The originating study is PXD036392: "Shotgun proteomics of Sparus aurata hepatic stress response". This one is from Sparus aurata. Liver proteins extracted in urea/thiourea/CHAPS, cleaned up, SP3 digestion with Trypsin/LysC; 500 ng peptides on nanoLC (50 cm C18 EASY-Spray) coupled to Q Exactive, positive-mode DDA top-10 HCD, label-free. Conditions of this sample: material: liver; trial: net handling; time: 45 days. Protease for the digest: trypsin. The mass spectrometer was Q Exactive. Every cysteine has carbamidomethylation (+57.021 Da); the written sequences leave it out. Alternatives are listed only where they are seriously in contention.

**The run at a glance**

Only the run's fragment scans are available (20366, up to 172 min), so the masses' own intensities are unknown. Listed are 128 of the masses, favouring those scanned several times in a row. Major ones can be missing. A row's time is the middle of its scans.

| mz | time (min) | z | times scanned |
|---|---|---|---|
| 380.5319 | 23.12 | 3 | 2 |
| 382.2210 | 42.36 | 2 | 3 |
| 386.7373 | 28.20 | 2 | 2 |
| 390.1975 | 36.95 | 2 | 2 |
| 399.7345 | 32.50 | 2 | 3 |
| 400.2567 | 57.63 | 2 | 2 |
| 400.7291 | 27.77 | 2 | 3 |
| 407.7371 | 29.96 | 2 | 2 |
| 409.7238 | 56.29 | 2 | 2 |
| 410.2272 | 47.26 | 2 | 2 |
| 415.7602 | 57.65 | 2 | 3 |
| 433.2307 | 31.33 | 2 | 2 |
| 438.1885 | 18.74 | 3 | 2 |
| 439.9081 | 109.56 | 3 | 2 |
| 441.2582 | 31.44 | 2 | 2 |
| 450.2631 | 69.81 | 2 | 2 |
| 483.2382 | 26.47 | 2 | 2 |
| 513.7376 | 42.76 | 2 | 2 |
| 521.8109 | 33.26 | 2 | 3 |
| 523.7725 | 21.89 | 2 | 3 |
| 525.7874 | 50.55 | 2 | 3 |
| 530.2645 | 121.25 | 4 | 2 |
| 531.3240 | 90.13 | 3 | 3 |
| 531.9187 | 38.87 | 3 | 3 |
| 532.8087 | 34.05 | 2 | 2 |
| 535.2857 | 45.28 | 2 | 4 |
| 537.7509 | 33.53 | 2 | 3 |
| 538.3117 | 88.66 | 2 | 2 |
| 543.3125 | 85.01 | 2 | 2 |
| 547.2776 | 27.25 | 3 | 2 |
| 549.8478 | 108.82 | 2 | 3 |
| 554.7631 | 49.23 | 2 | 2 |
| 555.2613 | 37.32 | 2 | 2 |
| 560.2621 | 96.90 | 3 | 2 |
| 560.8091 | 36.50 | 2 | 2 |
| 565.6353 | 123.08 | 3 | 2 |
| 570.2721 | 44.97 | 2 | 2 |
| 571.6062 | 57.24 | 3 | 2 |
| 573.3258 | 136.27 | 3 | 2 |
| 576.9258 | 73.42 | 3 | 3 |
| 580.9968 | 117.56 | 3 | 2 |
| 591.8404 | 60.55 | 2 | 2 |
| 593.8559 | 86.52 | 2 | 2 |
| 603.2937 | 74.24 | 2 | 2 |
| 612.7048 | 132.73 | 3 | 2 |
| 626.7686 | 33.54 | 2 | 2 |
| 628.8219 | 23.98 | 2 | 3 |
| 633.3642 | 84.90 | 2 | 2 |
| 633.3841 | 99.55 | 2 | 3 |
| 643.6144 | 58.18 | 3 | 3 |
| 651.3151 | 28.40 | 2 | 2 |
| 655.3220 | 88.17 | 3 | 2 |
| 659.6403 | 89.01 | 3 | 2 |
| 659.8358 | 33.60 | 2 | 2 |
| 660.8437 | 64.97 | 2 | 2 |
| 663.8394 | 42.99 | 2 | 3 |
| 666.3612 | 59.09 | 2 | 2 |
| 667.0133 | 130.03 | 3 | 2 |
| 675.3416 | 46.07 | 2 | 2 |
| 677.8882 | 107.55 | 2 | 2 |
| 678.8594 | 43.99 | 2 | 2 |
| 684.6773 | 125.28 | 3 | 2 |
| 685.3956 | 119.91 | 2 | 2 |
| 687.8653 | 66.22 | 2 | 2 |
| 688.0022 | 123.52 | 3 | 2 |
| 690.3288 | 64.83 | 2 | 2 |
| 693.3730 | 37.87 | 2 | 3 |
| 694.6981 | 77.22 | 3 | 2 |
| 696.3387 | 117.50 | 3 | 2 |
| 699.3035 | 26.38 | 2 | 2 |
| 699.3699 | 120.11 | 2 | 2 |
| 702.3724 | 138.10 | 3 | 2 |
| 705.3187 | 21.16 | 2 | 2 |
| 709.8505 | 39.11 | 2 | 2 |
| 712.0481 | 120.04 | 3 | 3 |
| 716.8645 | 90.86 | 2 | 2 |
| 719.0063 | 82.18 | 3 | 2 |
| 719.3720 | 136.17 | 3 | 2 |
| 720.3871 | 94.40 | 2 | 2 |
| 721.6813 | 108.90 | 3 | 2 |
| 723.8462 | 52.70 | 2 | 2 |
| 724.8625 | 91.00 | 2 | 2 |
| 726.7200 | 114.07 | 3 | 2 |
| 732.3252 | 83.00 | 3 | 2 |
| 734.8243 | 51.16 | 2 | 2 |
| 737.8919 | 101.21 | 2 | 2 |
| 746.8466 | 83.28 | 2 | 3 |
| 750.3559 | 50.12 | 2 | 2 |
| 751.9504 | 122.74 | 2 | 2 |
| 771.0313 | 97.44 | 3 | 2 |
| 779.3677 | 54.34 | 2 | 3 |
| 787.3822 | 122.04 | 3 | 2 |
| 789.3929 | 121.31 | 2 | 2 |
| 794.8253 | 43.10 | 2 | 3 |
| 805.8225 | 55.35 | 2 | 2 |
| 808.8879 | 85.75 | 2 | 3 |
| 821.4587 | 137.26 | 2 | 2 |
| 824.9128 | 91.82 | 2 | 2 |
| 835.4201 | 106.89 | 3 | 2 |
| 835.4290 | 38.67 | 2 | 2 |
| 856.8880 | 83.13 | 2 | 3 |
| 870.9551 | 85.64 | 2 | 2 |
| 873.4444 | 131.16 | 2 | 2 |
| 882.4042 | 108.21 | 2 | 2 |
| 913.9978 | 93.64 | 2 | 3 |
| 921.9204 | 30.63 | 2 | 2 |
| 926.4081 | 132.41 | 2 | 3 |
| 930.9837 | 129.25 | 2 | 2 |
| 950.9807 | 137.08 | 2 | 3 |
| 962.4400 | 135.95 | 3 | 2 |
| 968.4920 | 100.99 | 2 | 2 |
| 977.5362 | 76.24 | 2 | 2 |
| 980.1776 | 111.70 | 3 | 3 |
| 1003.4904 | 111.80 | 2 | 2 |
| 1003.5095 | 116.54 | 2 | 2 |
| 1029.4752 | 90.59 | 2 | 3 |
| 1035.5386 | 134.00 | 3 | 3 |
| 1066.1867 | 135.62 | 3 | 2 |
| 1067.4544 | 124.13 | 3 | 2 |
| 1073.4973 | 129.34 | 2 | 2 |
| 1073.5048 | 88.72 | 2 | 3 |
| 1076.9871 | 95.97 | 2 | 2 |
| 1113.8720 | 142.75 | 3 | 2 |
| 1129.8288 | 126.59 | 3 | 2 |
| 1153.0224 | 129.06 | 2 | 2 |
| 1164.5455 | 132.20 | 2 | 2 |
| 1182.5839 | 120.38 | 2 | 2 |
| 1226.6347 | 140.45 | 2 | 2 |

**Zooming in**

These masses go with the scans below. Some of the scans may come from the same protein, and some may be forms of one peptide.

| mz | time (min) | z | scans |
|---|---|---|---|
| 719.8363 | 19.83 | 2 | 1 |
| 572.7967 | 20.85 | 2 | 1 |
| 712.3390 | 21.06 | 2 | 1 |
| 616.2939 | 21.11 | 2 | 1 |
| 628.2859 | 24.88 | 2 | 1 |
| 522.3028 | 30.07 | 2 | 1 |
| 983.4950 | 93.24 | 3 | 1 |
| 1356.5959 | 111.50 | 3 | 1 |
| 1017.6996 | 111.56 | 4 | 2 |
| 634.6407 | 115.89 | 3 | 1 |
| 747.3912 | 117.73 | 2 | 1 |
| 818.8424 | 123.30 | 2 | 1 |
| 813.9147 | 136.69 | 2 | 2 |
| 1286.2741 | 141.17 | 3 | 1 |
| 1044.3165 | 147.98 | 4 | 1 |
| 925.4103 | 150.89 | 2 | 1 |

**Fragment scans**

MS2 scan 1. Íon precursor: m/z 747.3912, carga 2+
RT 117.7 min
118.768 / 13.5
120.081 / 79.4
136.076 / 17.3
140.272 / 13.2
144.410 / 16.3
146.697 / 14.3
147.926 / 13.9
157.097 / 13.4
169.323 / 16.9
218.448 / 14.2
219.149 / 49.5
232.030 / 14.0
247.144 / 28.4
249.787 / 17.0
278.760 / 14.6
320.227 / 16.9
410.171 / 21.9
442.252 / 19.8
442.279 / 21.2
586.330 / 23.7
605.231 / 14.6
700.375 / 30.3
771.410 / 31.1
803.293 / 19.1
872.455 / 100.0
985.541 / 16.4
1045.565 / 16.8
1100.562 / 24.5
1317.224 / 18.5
Suggested sequence: VFFDITANGSPLGR
Match confidence: high, 99%
Identified fragments:
- y4, 442.279
- y6, 586.330
- y7, 700.375
- y8, 771.410
- y9, 872.455
- y10, 985.541
- y11, 1100.562
- b2, 247.144
- a2, 219.149
- int. FFD, 410.171
- immonium F, 120.081

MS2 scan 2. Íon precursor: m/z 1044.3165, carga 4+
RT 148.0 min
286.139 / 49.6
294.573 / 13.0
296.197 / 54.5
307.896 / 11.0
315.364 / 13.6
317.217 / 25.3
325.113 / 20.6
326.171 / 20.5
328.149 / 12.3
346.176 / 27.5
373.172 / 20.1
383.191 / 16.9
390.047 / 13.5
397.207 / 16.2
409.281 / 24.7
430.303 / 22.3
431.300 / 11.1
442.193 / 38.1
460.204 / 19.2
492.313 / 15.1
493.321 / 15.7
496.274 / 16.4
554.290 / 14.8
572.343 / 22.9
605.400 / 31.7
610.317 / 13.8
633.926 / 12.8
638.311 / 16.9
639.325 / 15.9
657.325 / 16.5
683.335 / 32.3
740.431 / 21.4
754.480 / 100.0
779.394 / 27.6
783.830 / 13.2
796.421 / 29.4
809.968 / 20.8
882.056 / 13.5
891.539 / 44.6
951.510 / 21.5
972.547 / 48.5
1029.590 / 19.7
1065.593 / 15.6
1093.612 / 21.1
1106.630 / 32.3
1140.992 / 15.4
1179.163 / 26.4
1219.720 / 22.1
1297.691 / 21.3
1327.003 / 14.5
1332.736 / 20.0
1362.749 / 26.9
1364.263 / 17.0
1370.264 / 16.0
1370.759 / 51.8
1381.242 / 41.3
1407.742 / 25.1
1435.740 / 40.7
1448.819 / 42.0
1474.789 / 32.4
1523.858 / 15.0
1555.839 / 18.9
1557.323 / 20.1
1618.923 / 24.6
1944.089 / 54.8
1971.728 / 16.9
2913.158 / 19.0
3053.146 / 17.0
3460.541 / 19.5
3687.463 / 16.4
Suggested sequence: no confident match

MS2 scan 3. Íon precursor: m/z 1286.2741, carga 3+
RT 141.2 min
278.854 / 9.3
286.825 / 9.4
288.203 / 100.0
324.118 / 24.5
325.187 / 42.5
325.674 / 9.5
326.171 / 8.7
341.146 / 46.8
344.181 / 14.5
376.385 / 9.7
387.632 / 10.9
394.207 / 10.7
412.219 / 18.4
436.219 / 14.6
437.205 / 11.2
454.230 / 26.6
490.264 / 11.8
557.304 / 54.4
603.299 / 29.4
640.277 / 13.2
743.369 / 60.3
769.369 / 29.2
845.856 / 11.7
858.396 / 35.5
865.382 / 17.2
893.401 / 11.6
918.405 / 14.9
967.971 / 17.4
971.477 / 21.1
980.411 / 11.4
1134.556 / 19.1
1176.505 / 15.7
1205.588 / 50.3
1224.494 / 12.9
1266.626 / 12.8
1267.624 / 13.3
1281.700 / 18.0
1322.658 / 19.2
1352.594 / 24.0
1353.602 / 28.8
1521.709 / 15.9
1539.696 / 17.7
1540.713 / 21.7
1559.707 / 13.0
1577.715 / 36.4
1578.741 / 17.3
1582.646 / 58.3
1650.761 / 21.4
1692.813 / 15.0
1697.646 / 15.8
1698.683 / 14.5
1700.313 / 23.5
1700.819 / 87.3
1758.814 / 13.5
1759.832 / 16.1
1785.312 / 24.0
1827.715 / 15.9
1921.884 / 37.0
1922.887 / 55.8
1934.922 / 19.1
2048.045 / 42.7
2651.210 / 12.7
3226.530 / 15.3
Suggested sequence: TLEVEIEQGVRDEMEYPFIGEGEPHIDGEPGDLR via the M+1 peak
Match confidence: fairly high, 90%
Identified fragments:
- y2, 288.203
- y5, 557.304
- y7, 743.369
- y8, 858.396
- y9, 971.477
- y11, 1205.588
- y11^2+, 603.299
- y15, 1577.715
- y18, 1934.922
- y18^2+, 967.971
- y27^2+, 1521.709
- b3, 344.181
- b15, 1758.814
- b16, 1921.884
- b23, 2651.210
- y15-H2O, 1559.707
- b3-H2O, 326.171
- int. GEPG, 341.146
- b15 isotope, 1759.832
- b16 isotope, 1922.887

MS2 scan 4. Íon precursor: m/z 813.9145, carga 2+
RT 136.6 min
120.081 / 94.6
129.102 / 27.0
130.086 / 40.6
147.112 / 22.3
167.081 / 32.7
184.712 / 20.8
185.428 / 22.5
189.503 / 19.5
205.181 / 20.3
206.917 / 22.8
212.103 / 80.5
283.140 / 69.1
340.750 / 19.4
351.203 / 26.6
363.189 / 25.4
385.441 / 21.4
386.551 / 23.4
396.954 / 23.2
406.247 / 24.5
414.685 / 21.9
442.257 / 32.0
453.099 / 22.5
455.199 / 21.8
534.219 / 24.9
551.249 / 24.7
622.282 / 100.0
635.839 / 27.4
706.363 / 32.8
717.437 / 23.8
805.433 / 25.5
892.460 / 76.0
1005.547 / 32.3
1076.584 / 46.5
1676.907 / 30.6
Suggested sequence: (-17.03)-QDLPNALSVTELTDK
Match confidence: high, 98%
Identified fragments:
- y1, 147.112
- y3, 363.189
- y6, 706.363
- y7, 805.433
- y8, 892.460
- y9, 1005.547
- y10, 1076.584
- b5, 551.249
- b6, 622.282
- y1-H2O, 129.102
- y1-NH3, 130.086
- y12-NH3^2+, 635.839
- b5-NH3, 534.219
- int. PN, 212.103
- int. PNA, 283.140

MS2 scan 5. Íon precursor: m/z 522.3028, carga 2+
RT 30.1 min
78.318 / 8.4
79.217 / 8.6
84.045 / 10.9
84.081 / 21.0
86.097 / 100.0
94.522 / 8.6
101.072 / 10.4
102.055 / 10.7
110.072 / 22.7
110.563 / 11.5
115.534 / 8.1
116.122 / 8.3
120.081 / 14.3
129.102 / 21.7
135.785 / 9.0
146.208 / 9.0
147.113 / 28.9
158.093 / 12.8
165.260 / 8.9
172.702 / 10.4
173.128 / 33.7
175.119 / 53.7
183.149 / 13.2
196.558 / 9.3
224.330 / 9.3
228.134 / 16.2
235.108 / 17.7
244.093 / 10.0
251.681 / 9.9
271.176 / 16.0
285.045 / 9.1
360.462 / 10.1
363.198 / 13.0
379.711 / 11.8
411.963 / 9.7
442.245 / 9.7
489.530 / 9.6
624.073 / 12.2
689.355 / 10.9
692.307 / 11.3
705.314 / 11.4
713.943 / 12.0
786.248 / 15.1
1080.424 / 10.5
Suggested sequence: unidentified

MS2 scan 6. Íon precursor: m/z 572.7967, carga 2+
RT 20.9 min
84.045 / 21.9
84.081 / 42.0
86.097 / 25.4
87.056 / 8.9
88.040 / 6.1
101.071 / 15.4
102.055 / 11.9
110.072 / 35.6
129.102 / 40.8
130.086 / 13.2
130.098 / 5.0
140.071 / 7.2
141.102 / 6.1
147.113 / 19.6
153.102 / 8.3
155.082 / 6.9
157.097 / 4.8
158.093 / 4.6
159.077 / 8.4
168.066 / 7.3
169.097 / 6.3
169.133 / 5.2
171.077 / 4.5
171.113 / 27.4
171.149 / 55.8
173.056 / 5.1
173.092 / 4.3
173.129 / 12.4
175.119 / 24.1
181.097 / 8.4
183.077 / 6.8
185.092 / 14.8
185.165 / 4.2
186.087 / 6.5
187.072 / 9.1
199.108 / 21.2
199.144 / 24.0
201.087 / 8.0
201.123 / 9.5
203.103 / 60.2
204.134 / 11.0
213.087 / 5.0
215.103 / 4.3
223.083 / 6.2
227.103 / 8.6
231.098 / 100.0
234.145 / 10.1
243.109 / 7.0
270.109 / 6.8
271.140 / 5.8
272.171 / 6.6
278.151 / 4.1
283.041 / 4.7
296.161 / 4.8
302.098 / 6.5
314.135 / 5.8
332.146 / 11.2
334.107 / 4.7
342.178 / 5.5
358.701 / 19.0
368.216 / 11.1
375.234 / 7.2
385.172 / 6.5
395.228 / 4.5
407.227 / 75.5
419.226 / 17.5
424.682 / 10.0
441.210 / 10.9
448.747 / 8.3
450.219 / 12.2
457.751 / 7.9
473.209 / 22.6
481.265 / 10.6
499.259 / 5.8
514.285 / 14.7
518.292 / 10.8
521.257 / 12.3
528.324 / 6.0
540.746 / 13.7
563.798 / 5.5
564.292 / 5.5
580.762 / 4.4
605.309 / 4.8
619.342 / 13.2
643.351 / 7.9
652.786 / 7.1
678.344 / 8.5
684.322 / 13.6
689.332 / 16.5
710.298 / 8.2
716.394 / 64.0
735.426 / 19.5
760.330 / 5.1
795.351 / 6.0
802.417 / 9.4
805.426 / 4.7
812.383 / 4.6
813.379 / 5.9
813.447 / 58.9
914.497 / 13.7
Suggested sequence: TETPPTVSQGK
Match confidence: high, 99%
Identified fragments:
- y1, 147.113
- y2, 204.134
- y4, 419.226
- y5, 518.292
- y6, 619.342
- y7, 716.394
- y7^2+, 358.701
- y8, 813.447
- y8^2+, 407.227
- y9, 914.497
- y9^2+, 457.751
- b2, 231.098
- b3, 332.146
- y1-H2O, 129.102
- y1-NH3, 130.086
- y9-H2O^2+, 448.747
- b2-H2O, 213.087
- b3-H2O, 314.135
- a2, 203.103
- int. TPP-H2O, 278.151
- int. TPP, 296.161
- int. PPTV, 395.228
- immonium E-H2O, 84.045
- immonium K-NH3, 84.081
- immonium Q, 101.071
- immonium E, 102.055

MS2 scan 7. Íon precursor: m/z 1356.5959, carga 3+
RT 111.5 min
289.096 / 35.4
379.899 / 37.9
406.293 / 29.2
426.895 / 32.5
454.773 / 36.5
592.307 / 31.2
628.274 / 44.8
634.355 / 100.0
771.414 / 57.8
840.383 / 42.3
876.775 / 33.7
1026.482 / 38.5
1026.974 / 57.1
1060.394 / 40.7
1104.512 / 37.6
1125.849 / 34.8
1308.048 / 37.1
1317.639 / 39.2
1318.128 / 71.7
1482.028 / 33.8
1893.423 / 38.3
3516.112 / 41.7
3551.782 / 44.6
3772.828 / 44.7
Suggested sequence: DSCQGDSGGPVVCNGELQGVVSWGYGCAERDHPGVYAK
Match confidence: low, 60%
Lower-ranked matches: something unlisted (low, 40%)
Identified fragments:
- y6, 634.355
- y7, 771.414
- y15^2+, 840.383
- y18^2+, 1026.482
- y20^2+, 1104.512
- y24^2+, 1318.128
- b11, 1060.394
- int. GCA, 289.096

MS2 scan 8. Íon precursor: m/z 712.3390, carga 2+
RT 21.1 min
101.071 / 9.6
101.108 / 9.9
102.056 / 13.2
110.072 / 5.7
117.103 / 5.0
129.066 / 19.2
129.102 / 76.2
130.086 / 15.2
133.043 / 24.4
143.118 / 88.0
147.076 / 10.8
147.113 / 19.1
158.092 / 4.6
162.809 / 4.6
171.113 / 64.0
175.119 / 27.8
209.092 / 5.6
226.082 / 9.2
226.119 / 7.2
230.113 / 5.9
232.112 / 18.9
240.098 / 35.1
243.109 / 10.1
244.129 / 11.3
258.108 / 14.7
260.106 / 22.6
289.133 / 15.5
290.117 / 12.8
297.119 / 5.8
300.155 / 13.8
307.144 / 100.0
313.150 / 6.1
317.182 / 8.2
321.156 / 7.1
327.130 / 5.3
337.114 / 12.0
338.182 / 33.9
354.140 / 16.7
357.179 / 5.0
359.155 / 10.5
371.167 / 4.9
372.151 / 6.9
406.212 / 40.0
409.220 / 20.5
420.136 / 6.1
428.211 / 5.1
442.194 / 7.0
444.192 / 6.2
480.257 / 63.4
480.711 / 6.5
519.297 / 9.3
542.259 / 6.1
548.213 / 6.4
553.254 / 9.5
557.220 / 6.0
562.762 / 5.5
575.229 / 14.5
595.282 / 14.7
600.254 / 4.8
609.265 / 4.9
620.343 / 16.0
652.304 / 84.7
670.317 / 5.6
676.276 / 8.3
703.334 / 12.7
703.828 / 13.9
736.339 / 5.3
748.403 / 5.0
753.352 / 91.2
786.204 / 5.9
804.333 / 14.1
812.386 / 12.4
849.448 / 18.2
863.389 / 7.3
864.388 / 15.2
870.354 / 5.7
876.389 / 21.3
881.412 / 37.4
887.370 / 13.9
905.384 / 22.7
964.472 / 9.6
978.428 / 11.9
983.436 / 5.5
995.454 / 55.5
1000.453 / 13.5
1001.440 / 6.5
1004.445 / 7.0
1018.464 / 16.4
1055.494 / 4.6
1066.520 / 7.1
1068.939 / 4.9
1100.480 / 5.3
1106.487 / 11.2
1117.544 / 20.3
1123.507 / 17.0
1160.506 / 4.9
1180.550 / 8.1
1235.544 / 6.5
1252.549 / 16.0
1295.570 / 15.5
Suggested sequence: KDDTDTQTIVCK
Match confidence: high, 99%
Identified fragments:
- y1, 147.113
- y2, 307.144
- y3, 406.212
- y4, 519.297
- y5, 620.343
- y6, 748.403
- y7, 849.448
- y8, 964.472
- y10, 1180.550
- y11, 1295.570
- b2, 244.129
- b3, 359.155
- b5, 575.229
- b6, 676.276
- b7, 804.333
- b8, 905.384
- b9, 1018.464
- b10, 1117.544
- y1-H2O, 129.102
- y1-NH3, 130.086
- y2-H2O, 289.133
- y2-NH3, 290.117
- b2-H2O, 226.119
- b4-H2O, 442.194
- b5-H2O, 557.220
- b8-H2O, 887.370
- b8-H2O^2+, 444.192
- b9-H2O, 1000.453
- b9-NH3, 1001.440
- a1, 101.108
- prec-H2O^2+, 703.334
- prec-NH3^2+, 703.828
- immonium Q, 101.071
- immonium C(cam), 133.043

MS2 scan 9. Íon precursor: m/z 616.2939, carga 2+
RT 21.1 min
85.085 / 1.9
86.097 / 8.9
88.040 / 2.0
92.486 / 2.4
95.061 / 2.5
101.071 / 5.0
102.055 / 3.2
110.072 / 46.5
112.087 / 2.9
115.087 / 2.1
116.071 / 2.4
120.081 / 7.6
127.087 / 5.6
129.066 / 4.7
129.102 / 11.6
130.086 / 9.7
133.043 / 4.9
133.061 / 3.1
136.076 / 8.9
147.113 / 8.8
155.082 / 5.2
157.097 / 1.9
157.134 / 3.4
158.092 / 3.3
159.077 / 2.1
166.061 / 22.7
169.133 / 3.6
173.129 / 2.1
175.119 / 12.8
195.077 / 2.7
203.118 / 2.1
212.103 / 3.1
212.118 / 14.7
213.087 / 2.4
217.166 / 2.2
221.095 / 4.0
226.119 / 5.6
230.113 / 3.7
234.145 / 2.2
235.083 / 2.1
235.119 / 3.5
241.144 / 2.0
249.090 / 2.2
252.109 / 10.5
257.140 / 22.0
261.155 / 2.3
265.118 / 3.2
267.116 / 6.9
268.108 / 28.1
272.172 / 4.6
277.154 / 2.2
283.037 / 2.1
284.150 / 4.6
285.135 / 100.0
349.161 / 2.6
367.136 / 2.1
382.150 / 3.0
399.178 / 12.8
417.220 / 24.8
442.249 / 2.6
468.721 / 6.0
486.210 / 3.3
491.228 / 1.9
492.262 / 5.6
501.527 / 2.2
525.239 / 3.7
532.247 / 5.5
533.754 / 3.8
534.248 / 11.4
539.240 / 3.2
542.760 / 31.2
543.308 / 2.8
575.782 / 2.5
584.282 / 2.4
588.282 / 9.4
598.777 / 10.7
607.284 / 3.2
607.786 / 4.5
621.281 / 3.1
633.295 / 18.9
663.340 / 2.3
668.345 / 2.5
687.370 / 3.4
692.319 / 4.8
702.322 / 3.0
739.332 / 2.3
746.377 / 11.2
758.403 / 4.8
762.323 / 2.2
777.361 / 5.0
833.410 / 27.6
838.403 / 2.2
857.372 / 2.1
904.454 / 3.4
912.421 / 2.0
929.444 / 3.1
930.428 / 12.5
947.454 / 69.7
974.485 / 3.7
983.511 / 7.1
Suggested sequence: FHNSLTDNQR
Match confidence: high, 99%
Identified fragments:
- y1, 175.119
- y3, 417.220
- y4, 532.247
- y5, 633.295
- y6, 746.377
- y7, 833.410
- y8, 947.454
- y9^2+, 542.760
- b2, 285.135
- b3, 399.178
- b4, 486.210
- y1-NH3, 158.092
- y8-H2O, 929.444
- y8-NH3, 930.428
- y9-H2O^2+, 533.754
- y9-NH3^2+, 534.248
- b3-NH3, 382.150
- a2, 257.140
- prec-H2O^2+, 607.284
- prec-NH3^2+, 607.786
- int. HN, 252.109
- immonium L/I, 86.097
- immonium D, 88.040
- immonium Q, 101.071
- immonium H, 110.072
- immonium R-NH3, 112.087
- immonium F, 120.081

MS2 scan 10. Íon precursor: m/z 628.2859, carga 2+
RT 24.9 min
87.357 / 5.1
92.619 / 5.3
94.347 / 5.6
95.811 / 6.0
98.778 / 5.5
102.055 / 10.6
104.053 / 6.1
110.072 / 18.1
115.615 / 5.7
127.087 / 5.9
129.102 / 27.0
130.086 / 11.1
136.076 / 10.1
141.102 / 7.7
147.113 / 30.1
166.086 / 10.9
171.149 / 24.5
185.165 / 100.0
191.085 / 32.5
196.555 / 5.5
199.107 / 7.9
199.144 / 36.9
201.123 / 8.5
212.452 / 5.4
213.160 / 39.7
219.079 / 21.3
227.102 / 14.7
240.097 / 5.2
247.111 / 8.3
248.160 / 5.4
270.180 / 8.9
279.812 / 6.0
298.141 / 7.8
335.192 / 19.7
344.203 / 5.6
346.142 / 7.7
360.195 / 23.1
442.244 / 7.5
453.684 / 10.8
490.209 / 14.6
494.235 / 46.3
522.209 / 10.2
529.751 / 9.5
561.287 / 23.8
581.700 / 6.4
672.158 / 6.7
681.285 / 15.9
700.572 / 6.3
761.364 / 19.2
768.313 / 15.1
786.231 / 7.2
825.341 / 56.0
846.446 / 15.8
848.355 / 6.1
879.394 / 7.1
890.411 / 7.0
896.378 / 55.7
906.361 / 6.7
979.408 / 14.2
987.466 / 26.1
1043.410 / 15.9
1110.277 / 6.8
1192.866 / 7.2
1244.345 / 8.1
Suggested sequence: LVM(+15.99)AGSGCESTK
Match confidence: high, 99%
Identified fragments:
- y1, 147.113
- y2, 248.160
- y3, 335.192
- y6, 681.285
- y7, 768.313
- y8, 825.341
- y9, 896.378
- y10, 1043.410
- y10^2+, 522.209
- b2, 213.160
- b3, 360.195
- y1-H2O, 129.102
- y1-NH3, 130.086
- y10-CH4SO, 979.408
- y10-CH4SO^2+, 490.209
- a2, 185.165
- int. M(+15.99)A-CO, 191.085
- int. M(+15.99)A, 219.079
- int. VM(+15.99), 247.111
- immonium E, 102.055
- immonium M, 104.053

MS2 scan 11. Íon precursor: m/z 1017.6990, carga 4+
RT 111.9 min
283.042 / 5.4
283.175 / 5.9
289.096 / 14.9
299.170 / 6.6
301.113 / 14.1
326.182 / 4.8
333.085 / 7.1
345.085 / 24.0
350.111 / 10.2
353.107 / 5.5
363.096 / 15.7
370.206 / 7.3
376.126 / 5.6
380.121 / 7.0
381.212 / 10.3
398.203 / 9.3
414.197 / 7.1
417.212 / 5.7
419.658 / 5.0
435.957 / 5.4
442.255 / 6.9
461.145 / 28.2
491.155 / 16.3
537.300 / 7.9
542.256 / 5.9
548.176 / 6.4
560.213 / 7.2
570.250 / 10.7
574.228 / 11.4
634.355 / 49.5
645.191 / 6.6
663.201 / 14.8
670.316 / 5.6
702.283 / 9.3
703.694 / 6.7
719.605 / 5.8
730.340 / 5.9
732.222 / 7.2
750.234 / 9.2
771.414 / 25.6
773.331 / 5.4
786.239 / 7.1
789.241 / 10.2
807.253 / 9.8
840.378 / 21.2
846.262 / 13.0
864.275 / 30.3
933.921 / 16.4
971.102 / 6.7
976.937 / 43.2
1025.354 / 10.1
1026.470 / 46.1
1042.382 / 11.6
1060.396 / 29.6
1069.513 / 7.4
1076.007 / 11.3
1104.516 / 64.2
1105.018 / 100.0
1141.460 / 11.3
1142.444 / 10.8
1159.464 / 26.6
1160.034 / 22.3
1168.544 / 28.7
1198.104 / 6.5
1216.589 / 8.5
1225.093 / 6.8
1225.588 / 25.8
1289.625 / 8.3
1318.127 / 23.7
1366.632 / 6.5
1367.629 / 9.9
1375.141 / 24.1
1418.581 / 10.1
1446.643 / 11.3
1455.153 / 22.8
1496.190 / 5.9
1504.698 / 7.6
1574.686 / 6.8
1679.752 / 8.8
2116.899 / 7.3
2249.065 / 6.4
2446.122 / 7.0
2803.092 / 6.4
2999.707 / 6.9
Suggested sequence: DSCQGDSGGPVVCNGELQGVVSWGYGCAERDHPGVYAK
Match confidence: high, 99%
Identified fragments:
- y3, 381.212
- y5, 537.300
- y6, 634.355
- y7, 771.414
- y13^2+, 730.340
- y15, 1679.752
- y15^2+, 840.378
- y17^2+, 976.937
- y18^2+, 1026.470
- y19^2+, 1076.007
- y20^2+, 1104.516
- y21^2+, 1168.544
- y22^2+, 1225.093
- y24^2+, 1318.127
- y25^2+, 1375.141
- y26^2+, 1455.153
- y27^2+, 1504.698
- b3, 363.096
- b4, 491.155
- b5, 548.176
- b6, 663.201
- b7, 750.234
- b8, 807.253
- b9, 864.275
- b11, 1060.396
- b12, 1159.464
- y11-NH3, 1225.588
- y21-NH3^2+, 1160.034
- y25-NH3^2+, 1366.632
- y26-NH3^2+, 1446.643
- y27-NH3^2+, 1496.190
- b3-H2O, 345.085
- b6-H2O, 645.191
- b7-H2O, 732.222
- b8-H2O, 789.241
- b9-H2O, 846.262
- b11-H2O, 1042.382
- b12-H2O, 1141.460
- b12-NH3, 1142.444
- int. CQ, 289.096
- int. LQG, 299.170
- int. QGD, 301.113
- int. SCQ, 376.126
- int. NGEL, 414.197
- int. PGVY, 417.212
- int. CQGD, 461.145
- y20^2+ isotope, 1105.018

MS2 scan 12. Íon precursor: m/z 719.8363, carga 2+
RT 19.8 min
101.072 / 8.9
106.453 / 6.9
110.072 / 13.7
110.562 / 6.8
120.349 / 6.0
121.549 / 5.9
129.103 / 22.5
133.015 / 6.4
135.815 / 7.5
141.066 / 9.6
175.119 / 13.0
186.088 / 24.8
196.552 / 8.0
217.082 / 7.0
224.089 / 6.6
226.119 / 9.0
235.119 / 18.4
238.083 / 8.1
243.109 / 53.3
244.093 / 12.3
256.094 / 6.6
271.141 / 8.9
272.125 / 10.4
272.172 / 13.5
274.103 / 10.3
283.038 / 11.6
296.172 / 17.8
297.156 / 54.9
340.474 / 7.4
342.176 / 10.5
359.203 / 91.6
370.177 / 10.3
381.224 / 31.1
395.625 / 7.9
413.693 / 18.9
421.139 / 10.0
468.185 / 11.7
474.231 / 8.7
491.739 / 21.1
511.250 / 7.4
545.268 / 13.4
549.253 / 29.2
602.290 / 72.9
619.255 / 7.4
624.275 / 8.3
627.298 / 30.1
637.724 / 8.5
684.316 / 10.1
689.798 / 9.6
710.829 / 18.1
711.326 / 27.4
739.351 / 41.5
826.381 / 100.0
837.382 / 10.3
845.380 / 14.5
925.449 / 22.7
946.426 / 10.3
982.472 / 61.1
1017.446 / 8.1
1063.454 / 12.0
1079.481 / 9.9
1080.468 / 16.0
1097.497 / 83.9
Suggested sequence: ANGVN(+0.98)GVSHGADSPR
Match confidence: high, 99%
Identified fragments:
- y1, 175.119
- y2, 272.172
- y3, 359.203
- y4, 474.231
- y5, 545.268
- y6, 602.290
- y7, 739.351
- y7^2+, 370.177
- y8, 826.381
- y8^2+, 413.693
- y9, 925.449
- y10, 982.472
- y10^2+, 491.739
- y11, 1097.497
- y11^2+, 549.253
- y13^2+, 627.298
- y14^2+, 684.316
- b2, 186.088
- b3, 243.109
- b4, 342.176
- b9, 837.382
- b12, 1080.468
- y11-H2O, 1079.481
- b12-NH3, 1063.454
- b14-NH3^2+, 624.275
- prec-H2O^2+, 710.829
- prec-NH3^2+, 711.326
- int. GAD, 244.093
- int. ADS-H2O, 256.094
- int. NGV, 271.141
- int. GVN(+0.98), 272.125
- int. ADS, 274.103
- immonium H, 110.072

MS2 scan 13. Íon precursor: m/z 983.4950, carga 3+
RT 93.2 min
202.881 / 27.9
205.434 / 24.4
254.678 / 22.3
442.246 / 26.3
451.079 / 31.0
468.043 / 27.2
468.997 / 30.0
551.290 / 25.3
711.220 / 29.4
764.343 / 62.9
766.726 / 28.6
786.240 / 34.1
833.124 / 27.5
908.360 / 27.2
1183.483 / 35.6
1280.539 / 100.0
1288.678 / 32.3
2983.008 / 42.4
Suggested sequence: LSKPASLNSYVQPVALPTSCAPAGTMCK
Match confidence: low, 60%
Lower-ranked matches: something unlisted (low, 40%)
Identified fragments:
- y7, 764.343
- y11, 1183.483
- y12, 1280.539
- b12, 1288.678

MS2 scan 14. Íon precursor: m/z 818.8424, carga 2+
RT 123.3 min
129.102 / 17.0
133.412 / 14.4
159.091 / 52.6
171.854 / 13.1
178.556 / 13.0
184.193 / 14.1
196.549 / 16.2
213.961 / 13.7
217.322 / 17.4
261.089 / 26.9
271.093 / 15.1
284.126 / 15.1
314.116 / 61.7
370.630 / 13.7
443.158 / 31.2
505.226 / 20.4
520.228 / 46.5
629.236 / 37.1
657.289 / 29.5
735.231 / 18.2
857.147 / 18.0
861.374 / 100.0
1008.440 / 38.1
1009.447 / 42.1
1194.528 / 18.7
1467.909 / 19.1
Suggested sequence: (-17.03)-QAMEWFGFHGGACR
Match confidence: fairly high, 90%
Identified fragments:
- y5, 520.228
- y6, 657.289
- y8, 861.374
- y9, 1008.440
- y10, 1194.528
- b3, 314.116
- b4, 443.158
- b5, 629.236
- int. ME, 261.089
- immonium W, 159.091
- y9 isotope, 1009.447

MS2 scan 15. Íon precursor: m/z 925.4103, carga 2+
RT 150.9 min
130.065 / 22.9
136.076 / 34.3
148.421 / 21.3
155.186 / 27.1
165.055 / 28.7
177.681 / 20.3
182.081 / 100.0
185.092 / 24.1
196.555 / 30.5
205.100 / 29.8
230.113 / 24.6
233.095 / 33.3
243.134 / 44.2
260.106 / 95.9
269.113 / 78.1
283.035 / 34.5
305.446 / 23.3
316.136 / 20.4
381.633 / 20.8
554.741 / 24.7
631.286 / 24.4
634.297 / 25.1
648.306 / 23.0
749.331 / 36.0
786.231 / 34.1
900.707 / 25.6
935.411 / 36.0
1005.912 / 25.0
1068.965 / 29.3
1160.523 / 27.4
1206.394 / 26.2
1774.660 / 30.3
Suggested sequence: VCIFNDWLETTMASY
Match confidence: low, 55%
Lower-ranked matches: VCLFNDWLETTMASY (very low, 30%)
The sequence fits with Ile and with Leu.
Identified fragments, taking the likeliest candidate:
- y1, 182.081
- y2, 269.113
- b2, 260.106
- b5, 634.297
- b6, 749.331
- b7, 935.411
- b9-NH3, 1160.523
- int. TM-CO, 205.100
- int. TM, 233.095
- int. LE, 243.134
- immonium Y, 136.076

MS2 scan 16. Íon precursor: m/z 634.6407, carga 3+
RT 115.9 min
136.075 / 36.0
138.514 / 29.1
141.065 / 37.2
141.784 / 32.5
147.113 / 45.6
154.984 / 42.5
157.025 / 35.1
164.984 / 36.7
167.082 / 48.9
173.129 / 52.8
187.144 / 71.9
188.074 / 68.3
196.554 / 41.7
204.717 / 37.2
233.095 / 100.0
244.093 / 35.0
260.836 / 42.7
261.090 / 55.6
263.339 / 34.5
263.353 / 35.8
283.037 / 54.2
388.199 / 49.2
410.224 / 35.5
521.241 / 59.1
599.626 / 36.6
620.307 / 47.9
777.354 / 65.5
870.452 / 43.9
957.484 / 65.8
Suggested sequence: METLENNLSHLVDQMK
Match confidence: fairly high, 90%
Identified fragments:
- y1, 147.113
- y4, 521.241
- y5, 620.307
- y7, 870.452
- y8, 957.484
- b2, 261.090
- y3-H2O, 388.199
- a2, 233.095

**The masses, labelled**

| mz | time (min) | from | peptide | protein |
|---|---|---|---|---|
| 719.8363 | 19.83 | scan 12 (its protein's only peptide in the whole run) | ANGVN(+0.98)GVSHGADSPR | TRAM1L1 (rests on one peptide) |
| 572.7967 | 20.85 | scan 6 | TETPPTVSQGK | a variant or close relative of cast |
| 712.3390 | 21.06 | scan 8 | KDDTDTQTIVCK | ABCE1 |
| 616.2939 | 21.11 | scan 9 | FHNSLTDNQR | SARDH |
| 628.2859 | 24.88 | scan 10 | LVM(+15.99)AGSGCESTK | HOGA1 |
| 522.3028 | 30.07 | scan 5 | no label | - |
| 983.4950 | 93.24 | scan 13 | LSKPASLNSYVQPVALPTSCAPAGTMCK (uncertain) | a variant or close relative of trypsin (A0A671WLF8), if the peptide is right |
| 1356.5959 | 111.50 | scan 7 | DSCQGDSGGPVVCNGELQGVVSWGYGCAERDHPGVYAK (uncertain) | trypsin (A0A671WLF8) (or a close relative), if the peptide is right |
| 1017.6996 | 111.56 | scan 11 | DSCQGDSGGPVVCNGELQGVVSWGYGCAERDHPGVYAK | trypsin (A0A671WLF8) (or a close relative) |
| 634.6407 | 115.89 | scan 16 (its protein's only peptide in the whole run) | METLENNLSHLVDQMK | si:ch211-255i20.3 (rests on one peptide) |
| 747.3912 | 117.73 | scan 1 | VFFDITANGSPLGR | Peptidyl-prolyl cis-trans isomerase (A0A671TNN9) |
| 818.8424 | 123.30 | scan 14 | (-17.03)-QAMEWFGFHGGACR | HOGA1 |
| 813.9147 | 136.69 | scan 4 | (-17.03)-QDLPNALSVTELTDK | ARF5 |
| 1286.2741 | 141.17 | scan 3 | TLEVEIEQGVRDEMEYPFIGEGEPHIDGEPGDLR via the M+1 peak | DNAJB11 |
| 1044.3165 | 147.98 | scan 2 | no label | - |
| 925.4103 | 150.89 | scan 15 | VCIFNDWLETTMASY (I or L uncertain) | trypsin (A0A671WLF8) |

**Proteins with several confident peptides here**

- Scans 10 and 14: 2 peptides of 4-hydroxy-2-oxoglutarate aldolase, mitochondrial (HOGA1, A0A671WT36). These scans cover residues 106-117 and 291-304 of its 328 residues.
- Scans 11 and 15: 2 peptides of trypsin (LOC115566653, A0A671WLF8). These scans cover residues 265-317 of its 317 residues. 1 of the peptides could also come from a close relative. Scans 7 and 13 may belong here too.